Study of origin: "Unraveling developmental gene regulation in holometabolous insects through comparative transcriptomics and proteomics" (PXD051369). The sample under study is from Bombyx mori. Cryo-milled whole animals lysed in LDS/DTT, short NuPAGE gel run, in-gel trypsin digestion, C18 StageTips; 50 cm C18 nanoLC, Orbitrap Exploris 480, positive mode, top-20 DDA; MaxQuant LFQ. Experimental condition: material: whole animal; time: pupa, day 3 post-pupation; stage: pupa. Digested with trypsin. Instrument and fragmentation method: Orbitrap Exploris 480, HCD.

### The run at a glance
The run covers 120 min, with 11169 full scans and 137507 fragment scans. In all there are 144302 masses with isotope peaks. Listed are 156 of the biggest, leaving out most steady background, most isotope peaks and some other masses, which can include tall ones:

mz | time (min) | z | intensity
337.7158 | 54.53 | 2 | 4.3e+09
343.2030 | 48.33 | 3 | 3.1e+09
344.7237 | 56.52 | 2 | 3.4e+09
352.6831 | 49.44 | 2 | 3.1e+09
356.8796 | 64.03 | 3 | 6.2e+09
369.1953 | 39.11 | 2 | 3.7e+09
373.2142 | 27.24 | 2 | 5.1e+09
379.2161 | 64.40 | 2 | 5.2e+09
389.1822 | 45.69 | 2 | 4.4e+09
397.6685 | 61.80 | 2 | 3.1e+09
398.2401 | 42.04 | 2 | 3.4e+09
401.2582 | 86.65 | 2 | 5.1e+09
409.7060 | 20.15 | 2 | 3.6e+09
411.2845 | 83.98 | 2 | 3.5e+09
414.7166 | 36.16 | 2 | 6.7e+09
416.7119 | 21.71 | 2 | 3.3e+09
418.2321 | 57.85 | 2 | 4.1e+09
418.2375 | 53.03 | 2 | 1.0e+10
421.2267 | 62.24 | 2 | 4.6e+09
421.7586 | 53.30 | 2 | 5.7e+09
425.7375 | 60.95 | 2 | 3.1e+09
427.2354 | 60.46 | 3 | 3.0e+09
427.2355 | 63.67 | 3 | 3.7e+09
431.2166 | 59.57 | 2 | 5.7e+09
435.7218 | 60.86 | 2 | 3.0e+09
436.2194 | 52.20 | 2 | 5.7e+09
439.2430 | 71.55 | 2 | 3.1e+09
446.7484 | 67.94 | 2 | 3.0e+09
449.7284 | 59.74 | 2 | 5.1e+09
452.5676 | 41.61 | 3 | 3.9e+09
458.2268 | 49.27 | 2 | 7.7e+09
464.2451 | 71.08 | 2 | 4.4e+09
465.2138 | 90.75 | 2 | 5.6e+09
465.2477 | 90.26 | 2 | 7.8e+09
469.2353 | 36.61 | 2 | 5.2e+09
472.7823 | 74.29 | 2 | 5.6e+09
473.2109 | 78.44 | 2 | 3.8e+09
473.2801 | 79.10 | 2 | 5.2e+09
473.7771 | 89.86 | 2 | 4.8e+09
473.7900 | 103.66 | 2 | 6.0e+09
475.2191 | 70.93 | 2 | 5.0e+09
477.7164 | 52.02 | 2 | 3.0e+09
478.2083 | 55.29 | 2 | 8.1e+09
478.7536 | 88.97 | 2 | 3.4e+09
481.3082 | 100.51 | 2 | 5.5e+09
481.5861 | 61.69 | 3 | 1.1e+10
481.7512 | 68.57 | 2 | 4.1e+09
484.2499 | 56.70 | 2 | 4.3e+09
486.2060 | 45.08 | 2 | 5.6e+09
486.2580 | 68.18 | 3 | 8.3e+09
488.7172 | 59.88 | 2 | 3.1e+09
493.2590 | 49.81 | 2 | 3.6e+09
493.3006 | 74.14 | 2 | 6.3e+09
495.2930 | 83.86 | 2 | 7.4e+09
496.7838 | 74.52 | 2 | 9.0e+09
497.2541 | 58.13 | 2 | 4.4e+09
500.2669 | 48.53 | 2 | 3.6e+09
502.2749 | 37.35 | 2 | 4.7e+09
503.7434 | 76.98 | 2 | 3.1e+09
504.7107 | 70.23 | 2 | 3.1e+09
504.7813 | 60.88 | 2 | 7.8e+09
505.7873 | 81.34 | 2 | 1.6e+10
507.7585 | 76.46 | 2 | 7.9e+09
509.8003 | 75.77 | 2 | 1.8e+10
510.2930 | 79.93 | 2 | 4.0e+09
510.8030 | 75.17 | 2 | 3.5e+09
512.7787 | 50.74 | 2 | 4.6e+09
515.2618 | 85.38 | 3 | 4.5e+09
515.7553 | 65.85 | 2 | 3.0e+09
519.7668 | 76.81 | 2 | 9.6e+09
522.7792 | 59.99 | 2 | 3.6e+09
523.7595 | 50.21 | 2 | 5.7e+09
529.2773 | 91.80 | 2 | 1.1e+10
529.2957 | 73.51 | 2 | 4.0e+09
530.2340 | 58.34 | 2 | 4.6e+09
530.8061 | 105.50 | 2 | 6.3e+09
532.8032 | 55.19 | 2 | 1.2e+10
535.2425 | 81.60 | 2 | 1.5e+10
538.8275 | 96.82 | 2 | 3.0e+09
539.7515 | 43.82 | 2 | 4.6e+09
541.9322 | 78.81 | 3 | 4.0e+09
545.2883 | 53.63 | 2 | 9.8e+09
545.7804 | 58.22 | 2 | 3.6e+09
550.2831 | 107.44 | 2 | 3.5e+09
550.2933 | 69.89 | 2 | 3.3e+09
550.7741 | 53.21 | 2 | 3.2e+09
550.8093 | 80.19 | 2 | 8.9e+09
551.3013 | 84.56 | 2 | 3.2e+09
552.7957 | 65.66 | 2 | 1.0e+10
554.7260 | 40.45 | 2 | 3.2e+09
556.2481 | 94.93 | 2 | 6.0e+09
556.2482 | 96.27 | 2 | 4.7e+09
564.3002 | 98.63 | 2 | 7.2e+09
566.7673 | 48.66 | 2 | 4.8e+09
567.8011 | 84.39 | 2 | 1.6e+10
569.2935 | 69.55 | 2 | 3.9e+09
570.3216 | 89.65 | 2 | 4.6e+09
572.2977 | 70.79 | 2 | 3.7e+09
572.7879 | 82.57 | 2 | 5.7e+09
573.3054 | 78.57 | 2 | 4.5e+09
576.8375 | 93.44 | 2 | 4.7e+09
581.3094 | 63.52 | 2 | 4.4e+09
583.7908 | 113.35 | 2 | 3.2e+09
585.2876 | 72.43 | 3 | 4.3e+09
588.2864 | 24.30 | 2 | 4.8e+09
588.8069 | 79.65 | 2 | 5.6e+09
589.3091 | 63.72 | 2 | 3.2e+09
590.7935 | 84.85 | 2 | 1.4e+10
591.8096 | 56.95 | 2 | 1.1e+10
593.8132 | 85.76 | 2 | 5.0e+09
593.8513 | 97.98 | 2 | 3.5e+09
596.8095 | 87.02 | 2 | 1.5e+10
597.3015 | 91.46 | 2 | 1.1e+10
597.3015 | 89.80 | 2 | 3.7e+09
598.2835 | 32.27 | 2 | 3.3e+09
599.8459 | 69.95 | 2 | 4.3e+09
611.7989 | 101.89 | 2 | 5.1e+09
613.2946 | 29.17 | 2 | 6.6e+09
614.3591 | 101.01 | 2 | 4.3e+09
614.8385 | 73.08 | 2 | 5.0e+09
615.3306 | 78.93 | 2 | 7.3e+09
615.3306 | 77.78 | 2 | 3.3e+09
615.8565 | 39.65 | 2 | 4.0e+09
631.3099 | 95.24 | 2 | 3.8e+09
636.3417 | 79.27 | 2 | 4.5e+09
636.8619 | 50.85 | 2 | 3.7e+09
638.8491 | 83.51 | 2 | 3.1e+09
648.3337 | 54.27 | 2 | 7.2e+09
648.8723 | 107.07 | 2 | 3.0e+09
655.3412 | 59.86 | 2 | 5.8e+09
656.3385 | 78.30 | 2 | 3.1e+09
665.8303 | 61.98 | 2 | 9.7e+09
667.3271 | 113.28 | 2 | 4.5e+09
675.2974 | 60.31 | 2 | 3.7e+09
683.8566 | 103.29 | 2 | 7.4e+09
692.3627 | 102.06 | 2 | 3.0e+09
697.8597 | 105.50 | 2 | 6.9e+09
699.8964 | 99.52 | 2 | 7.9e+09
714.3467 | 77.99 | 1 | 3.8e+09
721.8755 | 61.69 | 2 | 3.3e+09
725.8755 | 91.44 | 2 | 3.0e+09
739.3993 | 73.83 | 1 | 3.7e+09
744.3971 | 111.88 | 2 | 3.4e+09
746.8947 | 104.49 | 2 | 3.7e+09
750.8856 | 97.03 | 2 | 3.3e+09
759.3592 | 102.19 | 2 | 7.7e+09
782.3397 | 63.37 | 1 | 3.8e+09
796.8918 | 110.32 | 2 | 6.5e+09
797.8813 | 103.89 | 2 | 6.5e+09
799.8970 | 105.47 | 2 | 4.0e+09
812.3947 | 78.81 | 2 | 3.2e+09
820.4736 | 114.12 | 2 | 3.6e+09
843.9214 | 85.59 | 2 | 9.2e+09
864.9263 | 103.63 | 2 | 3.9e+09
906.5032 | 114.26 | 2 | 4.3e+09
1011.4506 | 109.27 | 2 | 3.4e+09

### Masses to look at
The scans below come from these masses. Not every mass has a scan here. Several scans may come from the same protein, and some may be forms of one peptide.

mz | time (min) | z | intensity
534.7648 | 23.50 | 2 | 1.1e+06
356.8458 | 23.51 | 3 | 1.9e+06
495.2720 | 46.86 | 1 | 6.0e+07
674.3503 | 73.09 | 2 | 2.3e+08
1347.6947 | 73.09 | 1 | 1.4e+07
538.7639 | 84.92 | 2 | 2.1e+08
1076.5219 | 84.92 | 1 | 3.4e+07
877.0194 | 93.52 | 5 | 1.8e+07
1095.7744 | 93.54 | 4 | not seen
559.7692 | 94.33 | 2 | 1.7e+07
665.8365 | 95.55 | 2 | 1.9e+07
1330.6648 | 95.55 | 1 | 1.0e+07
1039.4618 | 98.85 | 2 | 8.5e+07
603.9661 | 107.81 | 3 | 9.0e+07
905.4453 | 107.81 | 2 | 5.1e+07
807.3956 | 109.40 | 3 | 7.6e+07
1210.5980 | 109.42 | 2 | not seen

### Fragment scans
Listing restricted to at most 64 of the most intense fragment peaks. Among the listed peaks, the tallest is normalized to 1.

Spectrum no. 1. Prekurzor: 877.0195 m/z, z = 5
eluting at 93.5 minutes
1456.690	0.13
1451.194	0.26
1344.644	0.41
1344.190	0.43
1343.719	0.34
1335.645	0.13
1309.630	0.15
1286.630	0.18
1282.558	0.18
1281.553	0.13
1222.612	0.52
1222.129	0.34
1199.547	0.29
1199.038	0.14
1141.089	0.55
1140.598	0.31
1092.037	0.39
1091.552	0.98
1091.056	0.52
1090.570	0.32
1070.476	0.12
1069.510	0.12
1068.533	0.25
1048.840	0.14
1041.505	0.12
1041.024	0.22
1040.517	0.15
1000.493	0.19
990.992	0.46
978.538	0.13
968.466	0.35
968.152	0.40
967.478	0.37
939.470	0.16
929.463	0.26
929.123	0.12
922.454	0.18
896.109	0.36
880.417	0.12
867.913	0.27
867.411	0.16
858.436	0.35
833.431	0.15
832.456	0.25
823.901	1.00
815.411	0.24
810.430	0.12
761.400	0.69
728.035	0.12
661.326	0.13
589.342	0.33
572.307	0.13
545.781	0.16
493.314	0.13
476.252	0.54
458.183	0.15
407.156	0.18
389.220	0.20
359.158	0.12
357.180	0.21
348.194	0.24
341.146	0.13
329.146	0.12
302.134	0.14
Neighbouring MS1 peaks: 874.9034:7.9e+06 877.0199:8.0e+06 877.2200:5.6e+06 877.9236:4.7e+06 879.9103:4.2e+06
Peptide candidates: {"SIFQIQDSSNDGSVDVN(deam)EYVTVHESFGLNKEESTEAFKK via the M+2 peak": "40%", "SIFQIQDSSNDGSVDVNEYVTVHESFGLNKEESTEAFKK via the M+3 peak": "20%", "SIFQIQDSSN(deam)DGSVDVNEYVTVHESFGLNKEESTEAFKK via the M+2 peak": "15%", "SIFQIQDSSNDGSVDVNEYVTVHESFGLN(deam)KEESTEAFKK via the M+2 peak": "10%"}
Protein: Juvenile hormone diol kinase (JHDK, Q6URH4)
Peak assignments (first sequence): int SVD (302.134) | b3 (348.194) | int IQD (357.180) | int DGSV (359.158) | int IFQ (389.220) | b4 (476.252) | y4 (493.314) | b5-NH3 (572.307) | b5 (589.342) | y7 (810.430) | y16(2+) (922.454) | y24(3+) (929.463) | y8 (939.470) | y17(2+) (990.992) | y18(2+) (1040.517) | y18(2+) isotope (1041.024) | y28(3+) (1048.840) | y9 (1068.533) | y19(2+) (1091.056) | y19(2+) isotope (1091.552) | y20(2+) (1140.598) | y21(2+) (1222.129) | y22(2+) (1286.630) | y23-NH3(2+) (1335.645) | y36(3+) (1344.644) | y25(2+) (1451.194)

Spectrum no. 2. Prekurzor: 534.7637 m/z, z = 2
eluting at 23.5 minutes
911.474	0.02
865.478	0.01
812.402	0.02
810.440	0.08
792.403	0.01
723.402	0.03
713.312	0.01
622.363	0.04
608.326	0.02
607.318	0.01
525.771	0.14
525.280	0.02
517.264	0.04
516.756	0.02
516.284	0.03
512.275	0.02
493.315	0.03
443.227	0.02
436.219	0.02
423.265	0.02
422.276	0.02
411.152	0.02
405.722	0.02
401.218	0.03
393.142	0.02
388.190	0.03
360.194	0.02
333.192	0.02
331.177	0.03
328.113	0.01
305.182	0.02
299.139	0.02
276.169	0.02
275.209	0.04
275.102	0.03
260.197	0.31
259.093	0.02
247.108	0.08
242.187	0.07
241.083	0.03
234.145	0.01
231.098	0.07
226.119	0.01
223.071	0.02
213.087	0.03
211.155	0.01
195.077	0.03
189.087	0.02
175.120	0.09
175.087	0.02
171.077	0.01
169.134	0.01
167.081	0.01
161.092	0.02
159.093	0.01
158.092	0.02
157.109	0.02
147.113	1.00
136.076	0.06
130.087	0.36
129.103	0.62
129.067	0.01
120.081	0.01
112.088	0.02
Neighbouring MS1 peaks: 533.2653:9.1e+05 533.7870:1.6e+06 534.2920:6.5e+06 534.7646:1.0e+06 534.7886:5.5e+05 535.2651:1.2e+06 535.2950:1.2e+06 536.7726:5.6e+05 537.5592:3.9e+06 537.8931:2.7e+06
Peptide candidates: {"EESTEAFKK": "99%"}
Protein: Juvenile hormone diol kinase (JHDK, Q6URH4)
Peak assignments: Imm-F (120.081) | y1-H2O (129.103) | y1-NH3 (130.087) | y1 (147.113) | int ST-CO (161.092) | int ST-H2O (171.077) | int ST (189.087) | a2 (231.098) | b2-H2O (241.083) | b2 (259.093) | y2 (275.209) | int FK (276.169) | b3-H2O (328.113) | y7(2+) (405.722) | y3 (422.276) | y4 (493.315) | y5 (622.363) | y6 (723.402) | y7 (810.440)

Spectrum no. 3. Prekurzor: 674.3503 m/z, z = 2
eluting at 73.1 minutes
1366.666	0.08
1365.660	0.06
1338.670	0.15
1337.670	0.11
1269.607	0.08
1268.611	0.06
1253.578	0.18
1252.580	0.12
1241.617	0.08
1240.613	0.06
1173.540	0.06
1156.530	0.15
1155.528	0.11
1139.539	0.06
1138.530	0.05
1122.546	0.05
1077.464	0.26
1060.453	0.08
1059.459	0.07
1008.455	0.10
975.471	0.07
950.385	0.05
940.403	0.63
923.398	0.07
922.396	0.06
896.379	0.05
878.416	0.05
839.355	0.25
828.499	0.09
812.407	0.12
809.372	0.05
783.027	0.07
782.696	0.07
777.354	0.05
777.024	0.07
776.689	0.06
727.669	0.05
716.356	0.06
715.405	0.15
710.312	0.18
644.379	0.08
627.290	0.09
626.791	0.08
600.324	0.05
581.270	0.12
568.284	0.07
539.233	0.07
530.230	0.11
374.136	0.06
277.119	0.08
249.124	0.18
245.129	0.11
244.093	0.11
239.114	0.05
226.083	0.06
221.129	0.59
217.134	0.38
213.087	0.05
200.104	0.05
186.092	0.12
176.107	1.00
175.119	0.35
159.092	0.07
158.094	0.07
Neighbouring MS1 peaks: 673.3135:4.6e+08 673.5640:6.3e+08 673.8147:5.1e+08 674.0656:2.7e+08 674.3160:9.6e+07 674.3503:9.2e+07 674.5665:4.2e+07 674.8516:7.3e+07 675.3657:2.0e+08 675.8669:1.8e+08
Peptide candidates: {"QDFELAAQNIAK": "90%"}
Protein: Juvenile hormone diol kinase (JHDK, Q6URH4)
Peak assignments: b2-H2O (226.083) | b2 (244.093) | b3-NH3 (374.136) | y6 (644.379) | y7 (715.405) | y8 (828.499)
Looks chimeric with: FTPFAQRPDYYNLHTEENYER/4 at m/z 673.31, with y1 (175.119) | b2 (249.124) | y4 (581.270) | y5 (710.312) | y6 (839.355) | y7 (940.403) | y8 (1077.464)

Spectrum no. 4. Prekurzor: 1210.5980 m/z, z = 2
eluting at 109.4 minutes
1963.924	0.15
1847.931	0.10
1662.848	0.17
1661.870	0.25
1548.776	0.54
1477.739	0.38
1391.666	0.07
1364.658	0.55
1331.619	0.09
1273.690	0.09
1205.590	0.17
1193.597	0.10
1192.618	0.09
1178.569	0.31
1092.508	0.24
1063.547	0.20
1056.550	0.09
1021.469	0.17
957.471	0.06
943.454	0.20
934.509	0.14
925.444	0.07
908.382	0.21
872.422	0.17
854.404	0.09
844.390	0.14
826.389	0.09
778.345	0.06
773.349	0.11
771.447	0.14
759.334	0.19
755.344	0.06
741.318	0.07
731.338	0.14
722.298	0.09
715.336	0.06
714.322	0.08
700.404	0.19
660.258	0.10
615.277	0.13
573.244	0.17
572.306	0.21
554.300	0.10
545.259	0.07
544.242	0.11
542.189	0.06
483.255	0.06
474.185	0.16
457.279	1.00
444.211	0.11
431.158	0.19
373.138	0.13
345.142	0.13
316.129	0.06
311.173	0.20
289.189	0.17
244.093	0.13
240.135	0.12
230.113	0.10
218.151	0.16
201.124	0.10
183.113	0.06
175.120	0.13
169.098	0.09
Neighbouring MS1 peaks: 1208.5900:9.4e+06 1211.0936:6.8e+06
Peptide candidates: {"VTQDEWLALWDEYAKDPAAAK": "99%"}
Protein: Juvenile hormone diol kinase (JHDK, Q6URH4)
Peak assignments: int PA (169.098) | b2-H2O (183.113) | b2 (201.124) | y2 (218.151) | int TQ (230.113) | int PAA (240.135) | int QD (244.093) | y3 (289.189) | b3-H2O (311.173) | int EW (316.129) | int TQD (345.142) | int QDE (373.138) | int DEW (431.158) | b4 (444.211) | y5 (457.279) | int TQDE (474.185) | int DEWL (544.242) | y6-H2O (554.300) | y6 (572.306) | y7 (700.404) | a6 (731.338) | b6-H2O (741.318) | b6 (759.334) | y8 (771.447) | b7-H2O (854.404) | b7 (872.422) | b8-H2O (925.444) | y9 (934.509) | b8 (943.454) | b9 (1056.550) | y10 (1063.547) | y11 (1178.569) | y12 (1364.658) | y13 (1477.739) | y14 (1548.776) | y15 (1661.870) | y16 (1847.931) | b16 (1963.924)

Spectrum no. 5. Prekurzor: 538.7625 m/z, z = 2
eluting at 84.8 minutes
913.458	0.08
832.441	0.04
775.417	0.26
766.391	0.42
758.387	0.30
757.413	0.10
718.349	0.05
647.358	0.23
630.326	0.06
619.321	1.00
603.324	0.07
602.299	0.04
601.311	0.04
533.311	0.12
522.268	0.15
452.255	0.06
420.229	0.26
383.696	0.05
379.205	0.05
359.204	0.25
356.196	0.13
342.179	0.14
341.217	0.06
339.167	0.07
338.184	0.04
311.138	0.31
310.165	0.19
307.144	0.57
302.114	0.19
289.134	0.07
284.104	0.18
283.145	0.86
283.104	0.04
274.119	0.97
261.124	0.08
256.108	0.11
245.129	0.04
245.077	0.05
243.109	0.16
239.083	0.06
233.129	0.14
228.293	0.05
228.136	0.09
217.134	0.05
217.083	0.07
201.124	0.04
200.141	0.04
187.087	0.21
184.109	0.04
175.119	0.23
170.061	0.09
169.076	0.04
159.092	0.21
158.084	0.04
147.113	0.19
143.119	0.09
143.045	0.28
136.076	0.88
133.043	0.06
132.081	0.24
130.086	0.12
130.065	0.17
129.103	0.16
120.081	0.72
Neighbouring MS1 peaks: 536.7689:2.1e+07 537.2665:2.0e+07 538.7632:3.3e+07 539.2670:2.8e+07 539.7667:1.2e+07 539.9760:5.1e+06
Peptide candidates: {"DWQNLLC(cam)K": "99%"}
Protein: Juvenile hormone diol kinase (JHDK, Q6URH4)
Peak assignments: y1-H2O (129.103) | y1-NH3 (130.086) | Imm-C(cam) (133.043) | y1 (147.113) | Imm-W (159.092) | a2 (274.119) | b2-H2O (284.104) | y2-H2O (289.134) | b2 (302.114) | y2 (307.144) | int NLL (341.217) | int QNL (356.196) | y3 (420.229) | y4 (533.311) | y5-NH3 (630.326) | y5 (647.358) | y6-NH3 (758.387) | y6 (775.417)

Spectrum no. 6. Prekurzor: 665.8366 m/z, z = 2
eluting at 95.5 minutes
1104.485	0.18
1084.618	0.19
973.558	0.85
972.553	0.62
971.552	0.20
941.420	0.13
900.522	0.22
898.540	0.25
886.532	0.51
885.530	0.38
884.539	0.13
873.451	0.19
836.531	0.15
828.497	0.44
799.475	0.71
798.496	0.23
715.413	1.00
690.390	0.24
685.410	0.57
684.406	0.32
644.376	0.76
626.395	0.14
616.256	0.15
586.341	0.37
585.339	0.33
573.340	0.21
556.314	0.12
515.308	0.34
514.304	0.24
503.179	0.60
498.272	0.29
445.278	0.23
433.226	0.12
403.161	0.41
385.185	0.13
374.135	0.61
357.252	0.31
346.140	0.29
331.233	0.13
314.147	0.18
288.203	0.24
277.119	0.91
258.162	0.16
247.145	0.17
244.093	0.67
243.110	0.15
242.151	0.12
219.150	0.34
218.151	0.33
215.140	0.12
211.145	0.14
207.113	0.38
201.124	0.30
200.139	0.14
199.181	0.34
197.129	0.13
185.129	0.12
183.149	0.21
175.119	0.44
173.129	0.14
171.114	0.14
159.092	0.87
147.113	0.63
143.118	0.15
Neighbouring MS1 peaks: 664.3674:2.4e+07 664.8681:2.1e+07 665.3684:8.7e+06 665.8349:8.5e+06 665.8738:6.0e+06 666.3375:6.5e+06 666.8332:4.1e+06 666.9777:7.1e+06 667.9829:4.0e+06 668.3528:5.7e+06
Compared with scan 3, the neutral mass is about 17.03 Da lighter. Recurring here: scan 3's y6, y7 and y8.
Peptide candidates: {"(pyro)-QDFELAAQNIAK": "99%"}
Protein: Juvenile hormone diol kinase (JHDK, Q6URH4)
Peak assignments: y1 (147.113) | y2-H2O (200.139) | y2-NH3 (201.124) | y2 (218.151) | int AQN (314.147) | y3 (331.233) | a3 (346.140) | b3 (374.135) | int AAQN (385.185) | y4 (445.278) | b4 (503.179) | y5-NH3 (556.314) | y5 (573.340) | y6 (644.376) | y7 (715.413) | y8 (828.497)
Looks chimeric with: GADLSSLVAPELR/2 at m/z 664.36, with y1 (175.119) | b3 (244.093) | y2 (288.203) | y5 (585.339) | y6 (684.406) | y9 (971.552)

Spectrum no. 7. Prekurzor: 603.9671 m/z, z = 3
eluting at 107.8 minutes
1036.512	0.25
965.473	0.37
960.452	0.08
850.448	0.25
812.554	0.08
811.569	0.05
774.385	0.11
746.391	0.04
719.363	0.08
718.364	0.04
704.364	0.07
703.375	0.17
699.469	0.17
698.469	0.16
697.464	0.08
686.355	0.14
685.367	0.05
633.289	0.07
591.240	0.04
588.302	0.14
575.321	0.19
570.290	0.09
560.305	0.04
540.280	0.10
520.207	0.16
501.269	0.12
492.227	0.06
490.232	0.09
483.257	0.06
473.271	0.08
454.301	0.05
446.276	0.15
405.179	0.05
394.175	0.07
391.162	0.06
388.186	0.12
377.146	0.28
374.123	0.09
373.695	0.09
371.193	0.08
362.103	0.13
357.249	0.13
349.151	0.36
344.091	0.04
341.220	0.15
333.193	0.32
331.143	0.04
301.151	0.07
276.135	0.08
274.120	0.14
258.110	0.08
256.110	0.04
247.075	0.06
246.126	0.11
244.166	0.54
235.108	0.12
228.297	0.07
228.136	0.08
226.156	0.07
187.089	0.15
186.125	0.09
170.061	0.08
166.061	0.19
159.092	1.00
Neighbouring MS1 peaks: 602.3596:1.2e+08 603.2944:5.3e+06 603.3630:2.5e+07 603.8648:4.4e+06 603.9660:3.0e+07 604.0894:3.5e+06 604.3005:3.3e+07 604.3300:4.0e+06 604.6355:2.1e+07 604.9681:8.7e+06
Peptide candidates: {"GKDSISWADFQELWK": "99%"}
Protein: Juvenile hormone diol kinase (JHDK, Q6URH4)
Peak assignments: Imm-W (159.092) | b2 (186.125) | int SW-CO (246.126) | int SW-H2O (256.110) | int QE (258.110) | int SW (274.120) | int FQ (276.135) | b3 (301.151) | y2 (333.193) | int QEL (371.193) | b4 (388.186) | int DFQ (391.162) | int FQE (405.179) | y3 (446.276) | a5 (473.271) | b5-H2O (483.257) | b5 (501.269) | int DFQE (520.207) | a6 (560.305) | b6-H2O (570.290) | y4 (575.321) | b6 (588.302) | y5-H2O (685.367) | y5-NH3 (686.355) | y5 (703.375) | a7 (746.391) | b7 (774.385) | y6 (850.448) | b9 (960.452) | y7 (965.473) | y8 (1036.512)

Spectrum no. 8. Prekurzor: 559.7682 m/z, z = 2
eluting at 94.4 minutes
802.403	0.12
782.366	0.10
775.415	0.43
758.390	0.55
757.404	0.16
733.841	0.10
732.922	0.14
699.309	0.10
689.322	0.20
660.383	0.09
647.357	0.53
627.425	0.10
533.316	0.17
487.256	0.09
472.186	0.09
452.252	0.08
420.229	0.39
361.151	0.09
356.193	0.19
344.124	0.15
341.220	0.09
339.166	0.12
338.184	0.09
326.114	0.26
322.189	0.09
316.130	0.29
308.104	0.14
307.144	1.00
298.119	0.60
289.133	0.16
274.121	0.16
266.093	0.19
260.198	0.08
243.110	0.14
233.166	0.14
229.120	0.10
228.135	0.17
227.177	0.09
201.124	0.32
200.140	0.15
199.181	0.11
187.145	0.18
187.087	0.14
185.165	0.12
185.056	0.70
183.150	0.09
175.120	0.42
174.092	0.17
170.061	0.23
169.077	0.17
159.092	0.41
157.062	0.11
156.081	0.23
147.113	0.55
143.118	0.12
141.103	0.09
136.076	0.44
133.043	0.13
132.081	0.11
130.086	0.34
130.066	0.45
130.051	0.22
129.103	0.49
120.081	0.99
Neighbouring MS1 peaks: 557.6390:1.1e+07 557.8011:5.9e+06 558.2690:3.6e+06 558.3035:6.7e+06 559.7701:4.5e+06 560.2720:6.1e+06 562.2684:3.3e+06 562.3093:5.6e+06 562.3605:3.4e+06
Relative to scan 5, this peptide measures about 42.01 Da heavier. Recurring here: scan 5's y1, y2, y3, y4, y5 and y6. Shifted by that mass: scan 5's b2 to 344.124.
Peptide candidates: {"(ac)-DWQNLLC(cam)K": "75%"}
Protein: Juvenile hormone diol kinase (JHDK, Q6URH4), if the peptide is right
Peak assignments: y1-H2O (129.103) | a1 (130.051) | y1-NH3 (130.086) | Imm-C(cam) (133.043) | y1 (147.113) | Imm-W (159.092) | y2-H2O (289.133) | y2 (307.144) | a2 (316.130) | b2-H2O (326.114) | int NLL (341.220) | b2 (344.124) | int QNL (356.193) | y3 (420.229) | b3 (472.186) | y4 (533.316) | y5 (647.357) | b5 (699.309) | y6-NH3 (758.390) | y6 (775.415)

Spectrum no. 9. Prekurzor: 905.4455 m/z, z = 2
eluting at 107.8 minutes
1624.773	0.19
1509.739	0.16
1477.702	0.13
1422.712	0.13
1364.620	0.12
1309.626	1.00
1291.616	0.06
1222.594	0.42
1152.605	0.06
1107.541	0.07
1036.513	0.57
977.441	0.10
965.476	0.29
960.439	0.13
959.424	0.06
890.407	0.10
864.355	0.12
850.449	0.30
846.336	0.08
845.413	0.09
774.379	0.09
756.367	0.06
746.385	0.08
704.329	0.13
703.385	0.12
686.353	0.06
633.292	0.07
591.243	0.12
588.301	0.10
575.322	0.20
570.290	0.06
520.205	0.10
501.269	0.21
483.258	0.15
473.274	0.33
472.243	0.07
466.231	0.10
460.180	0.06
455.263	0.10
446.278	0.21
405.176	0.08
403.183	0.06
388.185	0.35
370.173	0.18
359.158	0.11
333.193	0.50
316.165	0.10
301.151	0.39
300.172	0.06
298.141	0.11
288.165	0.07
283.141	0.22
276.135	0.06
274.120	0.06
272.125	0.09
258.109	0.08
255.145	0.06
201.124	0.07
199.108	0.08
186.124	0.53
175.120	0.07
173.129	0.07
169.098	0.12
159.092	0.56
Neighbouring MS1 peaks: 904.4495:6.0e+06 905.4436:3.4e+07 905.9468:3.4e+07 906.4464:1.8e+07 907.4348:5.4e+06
Same neutral mass as scan 7, at another charge and at about the same time. Recurring here: that scan's b9, y2, y3, y4, y5, y6, y7 and y8.
Peptide candidates: {"GKDSISWADFQELWK": "99%"}
Protein: Juvenile hormone diol kinase (JHDK, Q6URH4)
Peak assignments: Imm-W (159.092) | b2-NH3 (169.098) | int SI-CO (173.129) | b2 (186.124) | int SI (201.124) | int QE (258.109) | int SW (274.120) | int FQ (276.135) | b3-H2O (283.141) | int LW (300.172) | b3 (301.151) | y2-NH3 (316.165) | y2 (333.193) | b4-H2O (370.173) | b4 (388.185) | int DSIS (403.183) | int FQE (405.176) | y3 (446.278) | a5 (473.274) | b5-H2O (483.258) | b5 (501.269) | int DFQE (520.205) | b6-H2O (570.290) | y4 (575.322) | b6 (588.301) | y5-NH3 (686.353) | y5 (703.385) | a7 (746.385) | b7-H2O (756.367) | b7 (774.379) | b8 (845.413) | y6 (850.449) | b9 (960.439) | y7 (965.476) | y8 (1036.513) | y9 (1222.594) | y10-H2O (1291.616) | y10 (1309.626) | b12 (1364.620) | y11 (1422.712) | b13 (1477.702) | y12 (1509.739) | y13 (1624.773)

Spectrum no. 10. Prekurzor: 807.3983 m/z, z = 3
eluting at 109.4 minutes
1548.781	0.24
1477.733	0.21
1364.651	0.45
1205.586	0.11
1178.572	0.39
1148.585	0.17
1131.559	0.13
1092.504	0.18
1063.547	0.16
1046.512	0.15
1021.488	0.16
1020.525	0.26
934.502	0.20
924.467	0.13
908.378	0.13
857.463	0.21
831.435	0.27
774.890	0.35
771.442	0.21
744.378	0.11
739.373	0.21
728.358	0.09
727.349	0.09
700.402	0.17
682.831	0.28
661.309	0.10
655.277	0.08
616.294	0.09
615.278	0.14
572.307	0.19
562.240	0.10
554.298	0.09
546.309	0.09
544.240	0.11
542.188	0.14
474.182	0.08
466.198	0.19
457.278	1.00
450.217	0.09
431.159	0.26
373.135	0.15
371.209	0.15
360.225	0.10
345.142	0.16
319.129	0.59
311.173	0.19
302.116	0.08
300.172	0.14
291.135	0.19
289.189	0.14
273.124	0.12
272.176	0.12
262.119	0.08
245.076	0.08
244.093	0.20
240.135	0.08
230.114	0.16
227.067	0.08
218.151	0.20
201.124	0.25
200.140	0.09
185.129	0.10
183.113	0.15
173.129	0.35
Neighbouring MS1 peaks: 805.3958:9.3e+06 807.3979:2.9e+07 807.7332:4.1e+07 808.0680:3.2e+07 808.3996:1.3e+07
Same neutral mass as scan 4, at another charge and at about the same time. Recurring here: scan 4's y7, y8, y9, y10, y11, y12, y13 and y14.
Peptide candidates: {"VTQDEWLALWDEYAKDPAAAK": "99%"}
Protein: Juvenile hormone diol kinase (JHDK, Q6URH4)
Peak assignments: a2 (173.129) | b2-H2O (183.113) | int LA (185.129) | y2-H2O (200.140) | b2 (201.124) | y2 (218.151) | int DE-H2O (227.067) | int TQ (230.114) | int PAA (240.135) | int QD (244.093) | int DE (245.076) | int WL-CO (272.176) | y3 (289.189) | int WL (300.172) | int WD (302.116) | b3-H2O (311.173) | int TQD (345.142) | y4 (360.225) | int WLA (371.209) | int QDE (373.135) | int DEW (431.159) | y5 (457.278) | int TQDE (474.182) | int DEWL (544.240) | y6-H2O (554.298) | y6 (572.307) | y12(2+) (682.831) | y7 (700.402) | y13(2+) (739.373) | y8 (771.442) | y14(2+) (774.890) | y15(2+) (831.435) | y16(2+) (924.467) | y9 (934.502) | y18(2+) (1046.512) | y10 (1063.547) | y11 (1178.572) | y12 (1364.651) | y13 (1477.733) | y14 (1548.781)

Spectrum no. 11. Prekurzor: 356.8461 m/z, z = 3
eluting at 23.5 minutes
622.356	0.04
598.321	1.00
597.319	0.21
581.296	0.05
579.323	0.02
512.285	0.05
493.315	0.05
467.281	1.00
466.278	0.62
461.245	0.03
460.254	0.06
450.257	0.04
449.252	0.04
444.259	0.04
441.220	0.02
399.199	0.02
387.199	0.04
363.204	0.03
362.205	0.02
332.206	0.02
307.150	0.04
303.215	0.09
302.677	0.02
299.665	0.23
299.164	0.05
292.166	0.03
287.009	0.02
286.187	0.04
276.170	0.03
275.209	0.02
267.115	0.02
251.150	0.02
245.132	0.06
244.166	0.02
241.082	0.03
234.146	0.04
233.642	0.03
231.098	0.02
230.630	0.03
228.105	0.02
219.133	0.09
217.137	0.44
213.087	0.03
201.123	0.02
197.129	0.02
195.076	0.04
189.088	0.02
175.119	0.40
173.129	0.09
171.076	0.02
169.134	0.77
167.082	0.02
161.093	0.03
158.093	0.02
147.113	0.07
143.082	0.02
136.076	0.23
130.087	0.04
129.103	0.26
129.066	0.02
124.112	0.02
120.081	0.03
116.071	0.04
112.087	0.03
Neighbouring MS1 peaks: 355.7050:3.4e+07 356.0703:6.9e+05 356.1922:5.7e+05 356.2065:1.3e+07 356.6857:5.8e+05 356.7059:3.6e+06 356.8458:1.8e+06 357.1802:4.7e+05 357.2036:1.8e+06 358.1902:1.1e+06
Same neutral mass as scan 2, in a different charge state and at about the same time. Shared peaks include that scan's y1, y2, y4 and y5.
Peptide candidates: {"EESTEAFKK": "90%"}
Protein: Juvenile hormone diol kinase (JHDK, Q6URH4)
Peak assignments: Imm-F (120.081) | y1-H2O (129.103) | y1-NH3 (130.087) | y1 (147.113) | a2 (231.098) | b2-H2O (241.082) | y2 (275.209) | y5-H2O(2+) (302.677) | y6(2+) (362.205) | y8-H2O(2+) (461.245) | y4 (493.315) | y5 (622.356)

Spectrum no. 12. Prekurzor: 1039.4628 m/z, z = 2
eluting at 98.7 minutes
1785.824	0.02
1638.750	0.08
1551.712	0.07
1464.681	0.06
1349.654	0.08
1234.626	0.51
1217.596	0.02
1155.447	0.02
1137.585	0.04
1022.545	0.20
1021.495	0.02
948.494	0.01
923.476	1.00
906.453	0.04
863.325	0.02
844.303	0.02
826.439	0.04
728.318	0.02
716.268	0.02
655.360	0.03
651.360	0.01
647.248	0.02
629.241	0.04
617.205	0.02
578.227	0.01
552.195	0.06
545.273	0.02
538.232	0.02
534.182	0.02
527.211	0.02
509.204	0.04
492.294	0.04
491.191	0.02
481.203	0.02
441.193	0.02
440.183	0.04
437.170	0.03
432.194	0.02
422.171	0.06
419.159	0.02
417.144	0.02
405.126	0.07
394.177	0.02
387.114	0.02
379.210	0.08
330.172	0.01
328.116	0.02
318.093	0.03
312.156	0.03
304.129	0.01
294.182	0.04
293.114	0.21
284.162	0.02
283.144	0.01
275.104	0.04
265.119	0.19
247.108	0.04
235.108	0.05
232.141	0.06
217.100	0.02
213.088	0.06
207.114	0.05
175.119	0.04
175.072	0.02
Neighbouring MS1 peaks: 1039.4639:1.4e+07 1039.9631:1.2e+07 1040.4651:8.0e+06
Peptide candidates: {"EYFSSDDPDVPGNYIFGR": "99%"}
Protein: Juvenile hormone diol kinase (JHDK, Q6URH4)
Peak assignments: int SS (175.072) | y1 (175.119) | int FS-CO (207.114) | int DP (213.088) | int FS-H2O (217.100) | y2 (232.141) | int FS (235.108) | a2 (265.119) | b2-H2O (275.104) | b2 (293.114) | int PDV (312.156) | int SDD (318.093) | int DDP (328.116) | y3 (379.210) | int SSDD (405.126) | b3-H2O (422.171) | int FSSD (437.170) | b3 (440.183) | y4 (492.294) | b4-H2O (509.204) | b4 (527.211) | int PGNYI (545.273) | y5 (655.360) | b7 (844.303) | y8-NH3 (906.453) | y8 (923.476) | y9 (1022.545) | b10 (1155.447) | y11-NH3 (1217.596) | y11 (1234.626) | y12 (1349.654) | y13 (1464.681) | y14 (1551.712) | y15 (1638.750) | y16 (1785.824)

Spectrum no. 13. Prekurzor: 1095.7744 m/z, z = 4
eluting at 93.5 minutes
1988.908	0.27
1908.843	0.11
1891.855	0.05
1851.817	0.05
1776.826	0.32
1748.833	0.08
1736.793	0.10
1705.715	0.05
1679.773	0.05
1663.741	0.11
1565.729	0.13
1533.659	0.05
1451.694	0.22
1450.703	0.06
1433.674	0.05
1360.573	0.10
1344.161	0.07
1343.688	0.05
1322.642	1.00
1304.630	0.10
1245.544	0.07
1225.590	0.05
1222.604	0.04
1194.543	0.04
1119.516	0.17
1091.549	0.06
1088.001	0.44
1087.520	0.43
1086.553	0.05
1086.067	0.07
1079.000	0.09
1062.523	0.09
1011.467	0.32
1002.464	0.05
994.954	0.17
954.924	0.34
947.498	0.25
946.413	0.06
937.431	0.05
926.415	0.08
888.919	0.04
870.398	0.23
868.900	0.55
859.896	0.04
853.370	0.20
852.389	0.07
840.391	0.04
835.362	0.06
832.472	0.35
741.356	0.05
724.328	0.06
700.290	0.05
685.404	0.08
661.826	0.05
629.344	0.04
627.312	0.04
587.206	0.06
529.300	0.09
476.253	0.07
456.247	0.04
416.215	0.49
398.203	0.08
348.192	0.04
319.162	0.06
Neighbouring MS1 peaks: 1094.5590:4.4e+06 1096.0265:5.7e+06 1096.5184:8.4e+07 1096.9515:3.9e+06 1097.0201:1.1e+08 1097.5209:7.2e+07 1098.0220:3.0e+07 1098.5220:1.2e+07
Peptide candidates: {"SIFQIQDSSNDGSVDVNEYVTVHESFGLNKEESTEAFKK via the M+2 peak": "30%", "SIFQIQDSSNDGSVDVNEYVTVHESFGLN(deam)KEESTEAFKK via the M+1 peak": "10%"}
Protein: Juvenile hormone diol kinase (JHDK, Q6URH4), if the peptide is right
Peak assignments (first sequence): b3 (348.192) | b4 (476.253) | y25(2+) (1450.703)

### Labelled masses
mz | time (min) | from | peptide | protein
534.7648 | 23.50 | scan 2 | EESTEAFKK | JHDK
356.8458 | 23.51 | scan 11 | EESTEAFKK | JHDK
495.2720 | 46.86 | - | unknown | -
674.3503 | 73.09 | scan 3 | QDFELAAQNIAK | JHDK
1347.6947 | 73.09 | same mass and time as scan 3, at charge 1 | QDFELAAQNIAK | JHDK
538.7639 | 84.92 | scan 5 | DWQNLLC(cam)K | JHDK
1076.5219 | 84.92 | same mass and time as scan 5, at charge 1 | DWQNLLC(cam)K | JHDK
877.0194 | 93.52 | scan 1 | SIFQIQDSSNDGSVDVN(deam)EYVTVHESFGLNKEESTEAFKK via the M+2 peak (uncertain) | JHDK
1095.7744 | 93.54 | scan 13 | SIFQIQDSSNDGSVDVNEYVTVHESFGLNKEESTEAFKK via the M+2 peak (only a guess) | JHDK, if the peptide is right
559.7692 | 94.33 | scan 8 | (ac)-DWQNLLC(cam)K (uncertain) | JHDK, if the peptide is right
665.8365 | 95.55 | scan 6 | (pyro)-QDFELAAQNIAK | JHDK
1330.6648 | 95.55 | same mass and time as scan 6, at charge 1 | (pyro)-QDFELAAQNIAK | JHDK
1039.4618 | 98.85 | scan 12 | EYFSSDDPDVPGNYIFGR | JHDK
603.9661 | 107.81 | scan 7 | GKDSISWADFQELWK | JHDK
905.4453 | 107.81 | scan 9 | GKDSISWADFQELWK | JHDK
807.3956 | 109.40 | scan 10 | VTQDEWLALWDEYAKDPAAAK | JHDK
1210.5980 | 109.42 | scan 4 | VTQDEWLALWDEYAKDPAAAK | JHDK

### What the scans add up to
- Scans 1, 2, 3, 4, 5, 6, 7, 9, 10, 11 and 12: 7 peptides of Juvenile hormone diol kinase (JHDK, Q6URH4). These scans cover residues 29-40, 77-144 and 148-180 of its 183 residues. Scans 8 and 13 may belong here too.